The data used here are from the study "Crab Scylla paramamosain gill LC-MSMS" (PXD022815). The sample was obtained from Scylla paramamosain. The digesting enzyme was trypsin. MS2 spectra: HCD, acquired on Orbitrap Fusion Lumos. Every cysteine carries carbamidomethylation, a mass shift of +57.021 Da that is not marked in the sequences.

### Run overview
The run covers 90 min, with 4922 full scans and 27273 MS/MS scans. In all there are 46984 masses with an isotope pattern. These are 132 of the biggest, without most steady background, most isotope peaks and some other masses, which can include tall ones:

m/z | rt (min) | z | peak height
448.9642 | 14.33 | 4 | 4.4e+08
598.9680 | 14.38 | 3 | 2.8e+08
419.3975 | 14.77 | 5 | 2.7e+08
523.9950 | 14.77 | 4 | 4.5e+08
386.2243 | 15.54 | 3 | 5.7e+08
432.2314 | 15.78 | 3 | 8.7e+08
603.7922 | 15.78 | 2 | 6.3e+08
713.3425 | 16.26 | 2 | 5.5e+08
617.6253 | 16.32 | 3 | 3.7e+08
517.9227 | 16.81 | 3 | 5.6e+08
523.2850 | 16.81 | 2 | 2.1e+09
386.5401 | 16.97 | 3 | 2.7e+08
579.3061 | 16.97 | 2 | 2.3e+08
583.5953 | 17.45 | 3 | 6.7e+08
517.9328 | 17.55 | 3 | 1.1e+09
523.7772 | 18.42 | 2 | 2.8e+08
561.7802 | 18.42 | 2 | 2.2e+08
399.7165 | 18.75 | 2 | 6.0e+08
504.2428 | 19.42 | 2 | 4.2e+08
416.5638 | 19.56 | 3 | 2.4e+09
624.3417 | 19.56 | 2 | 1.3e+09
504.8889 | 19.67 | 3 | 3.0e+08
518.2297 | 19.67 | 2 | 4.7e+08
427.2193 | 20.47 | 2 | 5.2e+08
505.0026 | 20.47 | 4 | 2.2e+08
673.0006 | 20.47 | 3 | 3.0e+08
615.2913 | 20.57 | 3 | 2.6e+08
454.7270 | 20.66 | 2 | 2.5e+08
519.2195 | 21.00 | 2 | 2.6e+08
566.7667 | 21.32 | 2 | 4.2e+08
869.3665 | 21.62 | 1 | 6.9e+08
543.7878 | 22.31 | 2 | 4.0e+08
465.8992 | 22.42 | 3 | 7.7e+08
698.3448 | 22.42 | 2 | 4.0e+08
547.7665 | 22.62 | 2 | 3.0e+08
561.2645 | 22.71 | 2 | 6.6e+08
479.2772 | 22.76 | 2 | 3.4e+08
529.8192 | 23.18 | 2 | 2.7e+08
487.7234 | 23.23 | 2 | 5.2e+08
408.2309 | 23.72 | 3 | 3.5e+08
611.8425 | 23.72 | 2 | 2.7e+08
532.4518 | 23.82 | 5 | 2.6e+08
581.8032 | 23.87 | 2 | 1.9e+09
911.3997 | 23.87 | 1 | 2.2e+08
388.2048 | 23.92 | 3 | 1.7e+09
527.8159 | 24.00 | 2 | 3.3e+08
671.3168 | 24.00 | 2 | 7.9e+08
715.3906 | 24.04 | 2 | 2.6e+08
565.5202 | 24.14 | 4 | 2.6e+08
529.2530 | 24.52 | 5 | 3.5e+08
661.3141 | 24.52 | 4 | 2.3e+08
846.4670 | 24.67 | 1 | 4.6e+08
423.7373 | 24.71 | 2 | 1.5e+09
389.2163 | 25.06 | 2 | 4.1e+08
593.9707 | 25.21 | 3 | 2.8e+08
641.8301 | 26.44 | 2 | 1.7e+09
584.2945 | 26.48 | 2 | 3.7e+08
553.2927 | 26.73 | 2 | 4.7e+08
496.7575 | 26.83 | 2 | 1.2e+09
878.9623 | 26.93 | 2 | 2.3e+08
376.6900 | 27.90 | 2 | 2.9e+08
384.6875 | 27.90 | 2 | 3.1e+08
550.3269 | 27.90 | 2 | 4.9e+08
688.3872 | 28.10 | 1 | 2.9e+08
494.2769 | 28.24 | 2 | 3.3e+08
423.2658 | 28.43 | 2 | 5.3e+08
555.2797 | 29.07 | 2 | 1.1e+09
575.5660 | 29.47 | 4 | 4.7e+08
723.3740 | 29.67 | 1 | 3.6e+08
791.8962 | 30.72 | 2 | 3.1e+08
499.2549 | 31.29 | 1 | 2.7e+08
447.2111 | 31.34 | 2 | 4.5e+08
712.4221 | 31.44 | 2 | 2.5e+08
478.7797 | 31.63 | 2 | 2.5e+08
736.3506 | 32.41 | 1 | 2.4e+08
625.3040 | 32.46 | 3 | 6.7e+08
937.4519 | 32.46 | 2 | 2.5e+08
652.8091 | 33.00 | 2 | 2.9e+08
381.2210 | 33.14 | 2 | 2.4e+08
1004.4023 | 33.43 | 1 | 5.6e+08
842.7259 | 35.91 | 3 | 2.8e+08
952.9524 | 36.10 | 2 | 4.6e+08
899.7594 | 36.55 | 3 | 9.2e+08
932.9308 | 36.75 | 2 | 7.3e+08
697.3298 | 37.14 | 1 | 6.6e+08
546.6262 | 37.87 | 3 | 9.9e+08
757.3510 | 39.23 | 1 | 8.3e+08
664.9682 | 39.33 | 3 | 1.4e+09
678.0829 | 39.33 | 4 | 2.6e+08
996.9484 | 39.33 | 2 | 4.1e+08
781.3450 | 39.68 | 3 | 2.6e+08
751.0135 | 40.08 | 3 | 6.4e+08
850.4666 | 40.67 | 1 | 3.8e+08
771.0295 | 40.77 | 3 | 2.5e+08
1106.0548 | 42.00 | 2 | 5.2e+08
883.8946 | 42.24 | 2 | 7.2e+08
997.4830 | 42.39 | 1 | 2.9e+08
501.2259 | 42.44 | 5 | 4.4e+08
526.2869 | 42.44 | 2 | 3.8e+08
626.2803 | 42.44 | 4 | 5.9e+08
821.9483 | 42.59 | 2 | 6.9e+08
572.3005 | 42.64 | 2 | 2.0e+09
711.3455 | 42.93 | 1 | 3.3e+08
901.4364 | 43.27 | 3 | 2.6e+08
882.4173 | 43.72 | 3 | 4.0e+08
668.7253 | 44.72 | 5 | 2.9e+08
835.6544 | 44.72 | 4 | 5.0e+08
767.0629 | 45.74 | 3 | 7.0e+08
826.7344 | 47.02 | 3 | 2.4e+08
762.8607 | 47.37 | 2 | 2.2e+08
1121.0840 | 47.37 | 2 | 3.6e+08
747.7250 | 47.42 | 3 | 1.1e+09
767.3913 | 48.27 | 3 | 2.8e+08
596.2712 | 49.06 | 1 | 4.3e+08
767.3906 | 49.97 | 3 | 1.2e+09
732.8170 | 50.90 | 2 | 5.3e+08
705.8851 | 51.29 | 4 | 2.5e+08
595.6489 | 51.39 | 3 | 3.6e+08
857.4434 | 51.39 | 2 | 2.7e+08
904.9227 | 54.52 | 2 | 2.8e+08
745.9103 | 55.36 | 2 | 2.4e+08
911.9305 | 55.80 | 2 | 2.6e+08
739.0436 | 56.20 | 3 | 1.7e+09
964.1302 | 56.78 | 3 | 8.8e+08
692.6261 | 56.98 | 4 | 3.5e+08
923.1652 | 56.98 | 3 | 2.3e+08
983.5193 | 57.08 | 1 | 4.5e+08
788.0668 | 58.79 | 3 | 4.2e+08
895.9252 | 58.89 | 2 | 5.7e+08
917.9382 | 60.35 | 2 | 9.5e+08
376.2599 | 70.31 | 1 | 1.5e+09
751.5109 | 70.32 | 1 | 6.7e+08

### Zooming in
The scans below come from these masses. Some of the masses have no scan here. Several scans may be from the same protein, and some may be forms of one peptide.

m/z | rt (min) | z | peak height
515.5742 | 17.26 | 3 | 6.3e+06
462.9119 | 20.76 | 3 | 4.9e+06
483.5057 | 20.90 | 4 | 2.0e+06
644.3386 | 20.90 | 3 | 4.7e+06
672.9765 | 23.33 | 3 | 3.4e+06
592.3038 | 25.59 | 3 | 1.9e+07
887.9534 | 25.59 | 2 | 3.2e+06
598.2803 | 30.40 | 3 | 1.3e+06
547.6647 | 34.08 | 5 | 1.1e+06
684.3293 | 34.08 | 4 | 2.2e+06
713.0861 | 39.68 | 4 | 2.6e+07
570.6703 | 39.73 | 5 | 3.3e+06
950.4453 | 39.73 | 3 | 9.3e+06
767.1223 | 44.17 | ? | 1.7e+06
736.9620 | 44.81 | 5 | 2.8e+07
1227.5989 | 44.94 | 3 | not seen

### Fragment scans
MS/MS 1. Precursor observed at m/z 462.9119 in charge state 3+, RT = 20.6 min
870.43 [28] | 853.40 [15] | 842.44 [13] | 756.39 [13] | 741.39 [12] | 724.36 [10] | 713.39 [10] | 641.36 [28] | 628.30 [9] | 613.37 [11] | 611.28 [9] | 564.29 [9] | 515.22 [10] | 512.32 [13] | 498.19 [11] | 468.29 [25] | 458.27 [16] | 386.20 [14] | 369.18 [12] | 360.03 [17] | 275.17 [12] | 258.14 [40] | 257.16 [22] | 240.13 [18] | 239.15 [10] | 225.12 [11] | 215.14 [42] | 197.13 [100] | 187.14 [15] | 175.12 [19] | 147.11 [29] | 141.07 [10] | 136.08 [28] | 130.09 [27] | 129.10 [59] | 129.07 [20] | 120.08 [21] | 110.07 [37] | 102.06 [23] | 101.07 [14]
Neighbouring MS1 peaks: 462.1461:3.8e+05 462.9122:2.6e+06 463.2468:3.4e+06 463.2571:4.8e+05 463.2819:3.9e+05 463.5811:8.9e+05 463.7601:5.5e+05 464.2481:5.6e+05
Hits: {"ELNDERLLEQK": 0.90}
Matched peaks: 129.10 (y1-18) | 215.14 (a2) | 258.14 (y2-17) | 147.11 (y1) | 870.43 (b7) | 130.09 (y1-17) | 102.06 (a1) | 257.16 (y2-18) | 458.27 (y7^2) | 853.40 (b7-17) | 386.20 (y3-18) | 101.07 (Imm-Q) | 842.44 (a7) | 512.32 (int ERLL) | 275.17 (y2) | 613.37 (y5-17) | 225.12 (b2-18) | 515.22 (int NDER) | 564.29 (y9-17^2)

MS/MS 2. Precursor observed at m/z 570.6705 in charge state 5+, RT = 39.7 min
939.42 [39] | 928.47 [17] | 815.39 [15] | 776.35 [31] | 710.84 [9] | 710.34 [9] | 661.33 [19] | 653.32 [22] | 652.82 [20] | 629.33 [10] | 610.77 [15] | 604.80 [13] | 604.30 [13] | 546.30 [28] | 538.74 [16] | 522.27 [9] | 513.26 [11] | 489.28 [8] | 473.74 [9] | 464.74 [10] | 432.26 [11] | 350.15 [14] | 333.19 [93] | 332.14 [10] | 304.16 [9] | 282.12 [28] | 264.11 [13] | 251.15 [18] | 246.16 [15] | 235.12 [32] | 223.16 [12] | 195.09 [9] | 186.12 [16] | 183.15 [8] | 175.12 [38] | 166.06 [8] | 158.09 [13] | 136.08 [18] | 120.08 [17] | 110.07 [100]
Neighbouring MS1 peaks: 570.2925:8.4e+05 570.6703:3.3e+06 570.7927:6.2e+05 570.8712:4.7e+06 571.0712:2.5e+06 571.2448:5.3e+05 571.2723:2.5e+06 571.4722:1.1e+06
Hits: {"DPHLEQLSHTFNPLSGHYDDGGVSAR": 0.99}
Matched peaks: 110.07 (Imm-H) | 333.19 (y3) | 939.42 (y9) | 175.12 (y1) | 235.12 (int PH) | 776.35 (y8) | 546.30 (y6) | 282.12 (int SGH) | 661.33 (y7) | 136.08 (Imm-Y) | 251.15 (int HL) | 120.08 (Imm-F) | 538.74 (y10^2) | 246.16 (y2) | 610.77 (y12^2) | 350.15 (b3) | 264.11 (int SGH-18) | 158.09 (y1-17) | 223.16 (int HL-28) | 432.26 (y4) | 332.14 (b3-18) | 195.09 (int GH) | 710.84 (b12^2 13C) | 710.34 (b12^2) | 489.28 (y5)

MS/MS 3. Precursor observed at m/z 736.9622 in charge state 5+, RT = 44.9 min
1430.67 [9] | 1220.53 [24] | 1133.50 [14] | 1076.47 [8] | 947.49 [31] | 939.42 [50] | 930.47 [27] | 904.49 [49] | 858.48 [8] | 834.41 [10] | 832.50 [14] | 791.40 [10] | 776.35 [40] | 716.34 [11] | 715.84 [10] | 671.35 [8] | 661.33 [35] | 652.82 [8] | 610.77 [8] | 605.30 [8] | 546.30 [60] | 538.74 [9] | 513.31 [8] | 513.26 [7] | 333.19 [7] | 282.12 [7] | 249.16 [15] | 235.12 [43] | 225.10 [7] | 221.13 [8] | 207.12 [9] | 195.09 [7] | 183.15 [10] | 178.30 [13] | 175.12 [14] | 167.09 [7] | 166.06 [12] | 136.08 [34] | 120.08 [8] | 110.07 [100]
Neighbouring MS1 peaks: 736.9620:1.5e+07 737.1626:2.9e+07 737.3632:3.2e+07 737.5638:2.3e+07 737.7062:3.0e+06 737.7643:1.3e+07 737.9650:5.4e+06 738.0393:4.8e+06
Hits: {"IYDK[+43.0058]IRDPHLEQLSHTFNPLSGHYDDGGVSAR": 0.30, "[+43.0058]-IYDKIRDPHLEQLSHTFNPLSGHYDDGGVSAR": 0.10}
These differ only in where the modification sits.
Matched peaks, assuming the first: 110.07 (Imm-H) | 546.30 (y6) | 939.42 (y9) | 235.12 (int PH) | 776.35 (y8) | 661.33 (y7) | 136.08 (Imm-Y) | 947.49 (b7) | 930.47 (b7-17) | 1220.53 (y12) | 249.16 (a2) | 175.12 (y1) | 1133.50 (y11) | 716.34 (y14^2 13C) | 715.84 (y14^2) | 207.12 (int PH-28) | 1430.67 (y14) | 538.74 (y10^2) | 605.30 (int PHLEQ) | 1076.47 (y10) | 610.77 (y12^2) | 120.08 (Imm-F) | 225.10 (int SH) | 333.19 (y3) | 167.09 (int GH-28) | 195.09 (int GH) | 282.12 (int SGH)

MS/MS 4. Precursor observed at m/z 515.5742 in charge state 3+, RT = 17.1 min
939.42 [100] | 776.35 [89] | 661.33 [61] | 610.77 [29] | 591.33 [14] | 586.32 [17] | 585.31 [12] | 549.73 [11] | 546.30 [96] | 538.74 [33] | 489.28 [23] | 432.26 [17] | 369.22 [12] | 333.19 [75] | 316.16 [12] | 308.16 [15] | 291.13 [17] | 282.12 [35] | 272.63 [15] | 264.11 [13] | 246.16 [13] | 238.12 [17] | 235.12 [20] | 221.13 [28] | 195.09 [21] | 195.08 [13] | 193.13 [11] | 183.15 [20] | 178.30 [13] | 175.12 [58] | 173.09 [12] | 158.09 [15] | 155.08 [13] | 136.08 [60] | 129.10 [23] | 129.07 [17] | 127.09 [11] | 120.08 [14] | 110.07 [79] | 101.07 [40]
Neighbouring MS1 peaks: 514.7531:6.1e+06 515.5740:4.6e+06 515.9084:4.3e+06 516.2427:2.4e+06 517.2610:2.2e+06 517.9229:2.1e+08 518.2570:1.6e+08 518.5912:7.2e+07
Against scan 2, the neutral mass is about 1304.62 Da lighter. Shared peaks include that scan's y4, y5, y6, y7, y8, y9, y10^2 and y12^2.
Hits: {"NPLSGHYDDGGVSAR": 0.99}
Matched peaks: 939.42 (y9) | 546.30 (y6) | 776.35 (y8) | 110.07 (Imm-H) | 333.19 (y3) | 661.33 (y7) | 136.08 (Imm-Y) | 175.12 (y1) | 282.12 (int SGH) | 538.74 (y10^2) | 610.77 (y12^2) | 489.28 (y5) | 195.09 (int GH) | 432.26 (y4) | 158.09 (y1-17) | 308.16 (b3-17) | 264.11 (int SGH-18) | 195.08 (b2-17) | 246.16 (y2) | 316.16 (y3-17)

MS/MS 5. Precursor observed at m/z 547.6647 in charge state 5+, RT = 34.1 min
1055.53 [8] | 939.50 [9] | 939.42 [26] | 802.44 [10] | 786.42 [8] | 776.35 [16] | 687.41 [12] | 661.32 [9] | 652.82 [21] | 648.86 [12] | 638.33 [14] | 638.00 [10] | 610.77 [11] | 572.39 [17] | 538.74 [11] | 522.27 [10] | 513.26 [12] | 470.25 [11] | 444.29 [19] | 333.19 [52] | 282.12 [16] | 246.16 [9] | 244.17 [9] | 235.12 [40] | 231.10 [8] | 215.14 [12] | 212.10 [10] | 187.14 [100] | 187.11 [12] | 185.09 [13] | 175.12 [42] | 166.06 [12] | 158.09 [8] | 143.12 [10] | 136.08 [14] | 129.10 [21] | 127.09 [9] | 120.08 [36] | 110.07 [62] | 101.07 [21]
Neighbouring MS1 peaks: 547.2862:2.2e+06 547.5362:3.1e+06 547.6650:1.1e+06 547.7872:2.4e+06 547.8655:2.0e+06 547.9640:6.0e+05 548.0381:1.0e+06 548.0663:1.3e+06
Relative to scan 2, this peptide measures about 115.03 Da lighter. Shared peaks include that scan's y1, y2, y3, y7, y8, y9, y10^2 and y12^2. Shifted by that mass, divided by the ion's charge: scan 2's b3 to 235.12 (b2 here), b12^2 to 652.82 (b11^2 here).
Hits: {"PHLEQLSHTFNPLSGHYDDGGVSAR": 0.90}
Matched peaks: 110.07 (Imm-H) | 333.19 (y3) | 175.12 (y1) | 235.12 (b2) | 120.08 (Imm-F) | 939.42 (y9) | 652.82 (b11^2) | 101.07 (Imm-Q) | 776.35 (y8) | 282.12 (int SGH) | 136.08 (Imm-Y) | 187.11 (int VS) | 513.26 (b9-18^2) | 610.77 (y12^2) | 538.74 (y10^2) | 212.10 (int NP) | 522.27 (b9^2) | 661.32 (y7) | 246.16 (y2) | 158.09 (y1-17)

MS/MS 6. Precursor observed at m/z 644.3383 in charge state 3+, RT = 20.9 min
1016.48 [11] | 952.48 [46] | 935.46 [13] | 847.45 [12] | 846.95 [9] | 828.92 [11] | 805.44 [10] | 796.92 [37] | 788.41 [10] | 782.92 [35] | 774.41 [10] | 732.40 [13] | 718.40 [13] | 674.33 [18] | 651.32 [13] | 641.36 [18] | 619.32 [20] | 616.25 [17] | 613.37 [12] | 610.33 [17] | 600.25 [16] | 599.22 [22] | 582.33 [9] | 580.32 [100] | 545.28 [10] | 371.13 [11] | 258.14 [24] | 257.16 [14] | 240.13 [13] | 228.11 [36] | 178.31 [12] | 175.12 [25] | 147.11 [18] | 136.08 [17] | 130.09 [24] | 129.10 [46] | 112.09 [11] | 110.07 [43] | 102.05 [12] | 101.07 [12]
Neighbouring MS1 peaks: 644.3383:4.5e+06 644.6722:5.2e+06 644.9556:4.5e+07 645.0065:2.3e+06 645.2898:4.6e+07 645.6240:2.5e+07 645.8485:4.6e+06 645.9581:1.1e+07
Hits: {"RLM[+15.9949]QELNDERLLEQK": 0.90}
Matched peaks: 129.10 (y1-18) | 952.48 (b8-64) | 258.14 (y2-17) | 130.09 (y1-17) | 147.11 (y1) | 674.33 (b5) | 610.33 (b5-64) | 257.16 (y2-18) | 651.32 (b10^2) | 102.05 (Imm-E) | 101.07 (Imm-Q) | 1016.48 (b8) | 828.92 (b13^2) | 112.09 (Imm-R-17) | 545.28 (b4)

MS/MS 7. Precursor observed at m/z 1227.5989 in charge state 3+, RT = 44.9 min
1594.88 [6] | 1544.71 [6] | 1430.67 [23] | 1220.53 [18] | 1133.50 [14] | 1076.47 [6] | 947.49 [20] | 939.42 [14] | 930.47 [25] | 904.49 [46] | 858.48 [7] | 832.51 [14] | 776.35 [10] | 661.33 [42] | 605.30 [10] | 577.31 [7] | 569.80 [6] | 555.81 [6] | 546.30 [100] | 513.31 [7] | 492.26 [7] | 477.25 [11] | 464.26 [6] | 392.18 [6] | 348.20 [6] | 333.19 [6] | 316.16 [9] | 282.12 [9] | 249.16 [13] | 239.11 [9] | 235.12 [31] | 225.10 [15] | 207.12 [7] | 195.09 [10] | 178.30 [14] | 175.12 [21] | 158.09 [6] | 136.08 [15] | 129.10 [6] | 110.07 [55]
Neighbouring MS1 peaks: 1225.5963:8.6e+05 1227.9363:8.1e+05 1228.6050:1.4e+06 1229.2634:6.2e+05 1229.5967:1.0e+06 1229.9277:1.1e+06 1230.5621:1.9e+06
Hits: {"IYDK[+43.0058]IRDPHLEQLSHTFNPLSGHYDDGGVSAR": 0.35}
Matched peaks: 546.30 (y6) | 110.07 (Imm-H) | 661.33 (y7) | 235.12 (int PH) | 930.47 (b7-17) | 1430.67 (y14) | 175.12 (y1) | 947.49 (b7) | 1220.53 (y12) | 225.10 (int SH) | 136.08 (Imm-Y) | 1133.50 (y11) | 939.42 (y9) | 249.16 (a2) | 477.25 (int PHLE) | 776.35 (y8) | 605.30 (int PHLEQ) | 195.09 (int GH) | 282.12 (int SGH) | 239.11 (int HT) | 316.16 (y3-17) | 207.12 (int PH-28) | 492.26 (int PLSGH) | 158.09 (y1-17) | 1544.71 (y15) | 392.18 (b3) | 333.19 (y3) | 348.20 (int PHL) | 1076.47 (y10)

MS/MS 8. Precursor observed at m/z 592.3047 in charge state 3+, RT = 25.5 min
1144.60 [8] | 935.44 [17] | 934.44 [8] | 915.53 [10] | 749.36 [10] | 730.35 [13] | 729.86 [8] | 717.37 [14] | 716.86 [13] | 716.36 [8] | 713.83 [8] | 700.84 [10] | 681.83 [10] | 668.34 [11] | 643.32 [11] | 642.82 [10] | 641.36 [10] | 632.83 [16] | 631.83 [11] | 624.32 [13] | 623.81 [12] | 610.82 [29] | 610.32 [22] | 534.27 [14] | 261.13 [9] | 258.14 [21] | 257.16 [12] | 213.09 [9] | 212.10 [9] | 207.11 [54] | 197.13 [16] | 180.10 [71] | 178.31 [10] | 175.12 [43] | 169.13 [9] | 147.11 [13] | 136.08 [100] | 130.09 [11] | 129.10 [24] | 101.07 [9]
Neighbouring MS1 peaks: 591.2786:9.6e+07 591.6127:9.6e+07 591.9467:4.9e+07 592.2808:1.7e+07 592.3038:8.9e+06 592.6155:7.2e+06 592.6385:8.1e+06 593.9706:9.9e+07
Hits: {"LM[+15.9949]QELNDERLLEQK": 0.90}
Matched peaks: 129.10 (y1-18) | 258.14 (y2-17) | 197.13 (b2-64) | 147.11 (y1) | 257.16 (y2-18) | 130.09 (y1-17) | 915.53 (y7) | 261.13 (b2) | 101.07 (Imm-Q) | 1144.60 (y9)

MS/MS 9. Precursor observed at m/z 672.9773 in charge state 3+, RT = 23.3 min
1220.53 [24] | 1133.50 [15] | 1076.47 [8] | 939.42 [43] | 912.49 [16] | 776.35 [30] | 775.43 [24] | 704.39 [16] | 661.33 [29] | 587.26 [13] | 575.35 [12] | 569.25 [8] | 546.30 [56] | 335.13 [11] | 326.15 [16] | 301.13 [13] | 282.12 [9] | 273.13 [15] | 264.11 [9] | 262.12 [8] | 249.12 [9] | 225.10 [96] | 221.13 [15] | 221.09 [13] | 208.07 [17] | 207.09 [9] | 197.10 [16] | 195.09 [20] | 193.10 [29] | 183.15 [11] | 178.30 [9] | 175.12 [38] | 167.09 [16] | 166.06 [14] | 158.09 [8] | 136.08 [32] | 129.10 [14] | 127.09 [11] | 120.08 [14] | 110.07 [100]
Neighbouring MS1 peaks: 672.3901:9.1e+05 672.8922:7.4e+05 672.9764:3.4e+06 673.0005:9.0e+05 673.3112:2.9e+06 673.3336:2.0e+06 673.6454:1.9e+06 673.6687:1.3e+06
Against scan 4, this peptide measures about 472.21 Da heavier. Shared peaks include that scan's y1, y6, y7, y8 and y9.
Hits: {"SHTFNPLSGHYDDGGVSAR": 0.99}
Matched peaks: 110.07 (Imm-H) | 225.10 (b2) | 546.30 (y6) | 939.42 (y9) | 175.12 (y1) | 136.08 (Imm-Y) | 776.35 (y8) | 661.33 (y7) | 1220.53 (y12) | 195.09 (int GH) | 326.15 (b3) | 167.09 (int GH-28) | 197.10 (a2) | 221.13 (int TF-28) | 273.13 (int HY-28) | 1133.50 (y11) | 120.08 (Imm-F) | 301.13 (int HY) | 587.26 (b5) | 282.12 (int SGH) | 264.11 (int SGH-18) | 207.09 (b2-18) | 249.12 (int TF) | 1076.47 (y10) | 569.25 (b5-18) | 262.12 (int FN) | 158.09 (y1-17)

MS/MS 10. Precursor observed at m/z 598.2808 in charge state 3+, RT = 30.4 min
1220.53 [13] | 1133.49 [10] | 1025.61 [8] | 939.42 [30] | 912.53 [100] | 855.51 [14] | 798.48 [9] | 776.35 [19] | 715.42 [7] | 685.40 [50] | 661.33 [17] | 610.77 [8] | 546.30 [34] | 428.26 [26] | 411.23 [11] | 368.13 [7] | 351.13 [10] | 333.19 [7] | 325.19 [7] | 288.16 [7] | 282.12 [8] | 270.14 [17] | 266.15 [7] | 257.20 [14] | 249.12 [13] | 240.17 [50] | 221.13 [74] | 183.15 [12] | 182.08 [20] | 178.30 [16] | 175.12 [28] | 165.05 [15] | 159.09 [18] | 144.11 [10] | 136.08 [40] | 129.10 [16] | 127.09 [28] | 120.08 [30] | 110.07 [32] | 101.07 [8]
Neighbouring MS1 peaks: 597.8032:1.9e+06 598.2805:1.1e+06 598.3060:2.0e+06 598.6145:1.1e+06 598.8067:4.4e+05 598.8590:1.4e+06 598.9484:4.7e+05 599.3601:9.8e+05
Against scan 9, the neutral mass is about 224.09 Da lighter. Recurring here: that scan's y1, y6, y7, y8, y9, y11 and y12.
Hits: {"TFNPLSGHYDDGGVSAR": 0.99}
Matched peaks: 221.13 (a2) | 136.08 (Imm-Y) | 546.30 (y6) | 110.07 (Imm-H) | 120.08 (Imm-F) | 939.42 (y9) | 175.12 (y1) | 776.35 (y8) | 661.33 (y7) | 1220.53 (y12) | 249.12 (b2) | 1133.49 (y11) | 282.12 (int SGH) | 610.77 (y12^2) | 325.19 (int NPL) | 333.19 (y3)

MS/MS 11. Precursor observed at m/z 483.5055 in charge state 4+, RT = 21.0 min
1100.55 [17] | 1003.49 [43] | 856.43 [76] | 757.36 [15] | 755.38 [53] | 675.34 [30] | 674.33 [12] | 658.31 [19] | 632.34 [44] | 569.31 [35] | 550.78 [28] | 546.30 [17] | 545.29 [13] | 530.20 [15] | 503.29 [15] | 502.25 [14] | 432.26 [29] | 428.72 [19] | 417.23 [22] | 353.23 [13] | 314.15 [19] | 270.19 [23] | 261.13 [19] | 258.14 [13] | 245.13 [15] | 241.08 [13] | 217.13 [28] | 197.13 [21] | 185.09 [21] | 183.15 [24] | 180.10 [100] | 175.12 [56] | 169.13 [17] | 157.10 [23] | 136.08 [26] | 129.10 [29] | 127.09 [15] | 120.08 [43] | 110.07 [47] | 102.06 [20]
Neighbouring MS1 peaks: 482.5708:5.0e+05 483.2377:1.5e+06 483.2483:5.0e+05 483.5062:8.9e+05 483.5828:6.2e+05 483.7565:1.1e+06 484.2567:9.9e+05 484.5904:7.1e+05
Hits: {"RLM[+15.9949]QELNDERLLEQK": 0.90}
Matched peaks: 129.10 (y1-18) | 270.19 (b2) | 417.23 (b3) | 102.06 (Imm-E) | 127.09 (b2-17^2) | 545.29 (b4) | 258.14 (y2-17) | 353.23 (b3-64) | 674.33 (b5)

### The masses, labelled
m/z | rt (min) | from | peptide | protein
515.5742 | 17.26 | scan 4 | NPLSGHYDDGGVSAR | Tyrosinase copper-binding domain-containing protein (A0AAW0T582)
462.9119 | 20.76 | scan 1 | ELNDERLLEQK | Tyrosinase copper-binding domain-containing protein (A0AAW0T582)
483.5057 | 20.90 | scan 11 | RLM[+15.9949]QELNDERLLEQK | Tyrosinase copper-binding domain-containing protein (A0AAW0T582)
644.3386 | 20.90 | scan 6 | RLM[+15.9949]QELNDERLLEQK | Tyrosinase copper-binding domain-containing protein (A0AAW0T582)
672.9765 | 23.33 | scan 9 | SHTFNPLSGHYDDGGVSAR | Tyrosinase copper-binding domain-containing protein (A0AAW0T582)
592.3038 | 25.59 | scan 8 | LM[+15.9949]QELNDERLLEQK | Tyrosinase copper-binding domain-containing protein (A0AAW0T582)
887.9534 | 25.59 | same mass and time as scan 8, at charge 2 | LM[+15.9949]QELNDERLLEQK | Tyrosinase copper-binding domain-containing protein (A0AAW0T582)
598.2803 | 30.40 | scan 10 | TFNPLSGHYDDGGVSAR | Tyrosinase copper-binding domain-containing protein (A0AAW0T582)
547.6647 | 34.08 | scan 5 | PHLEQLSHTFNPLSGHYDDGGVSAR | Tyrosinase copper-binding domain-containing protein (A0AAW0T582)
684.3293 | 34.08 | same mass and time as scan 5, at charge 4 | PHLEQLSHTFNPLSGHYDDGGVSAR | Tyrosinase copper-binding domain-containing protein (A0AAW0T582)
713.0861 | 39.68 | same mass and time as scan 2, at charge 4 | DPHLEQLSHTFNPLSGHYDDGGVSAR | Tyrosinase copper-binding domain-containing protein (A0AAW0T582)
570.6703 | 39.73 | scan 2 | DPHLEQLSHTFNPLSGHYDDGGVSAR | Tyrosinase copper-binding domain-containing protein (A0AAW0T582)
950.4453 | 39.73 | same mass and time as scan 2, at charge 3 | DPHLEQLSHTFNPLSGHYDDGGVSAR | Tyrosinase copper-binding domain-containing protein (A0AAW0T582)
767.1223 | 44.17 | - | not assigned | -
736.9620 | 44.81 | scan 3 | IYDK[+43.0058]IRDPHLEQLSHTFNPLSGHYDDGGVSAR (only a guess) | Tyrosinase copper-binding domain-containing protein (A0AAW0T582), if the peptide is right
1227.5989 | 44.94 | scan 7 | IYDK[+43.0058]IRDPHLEQLSHTFNPLSGHYDDGGVSAR (only a guess) | Tyrosinase copper-binding domain-containing protein (A0AAW0T582), if the peptide is right

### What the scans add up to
- Scans 1, 2, 4, 5, 6, 8, 9, 10 and 11: 8 peptides of Tyrosinase copper-binding domain-containing protein (O3P69_015363, A0AAW0T582). These scans cover residues 51-91 of its 676 residues. Scans 3 and 7 may belong here too.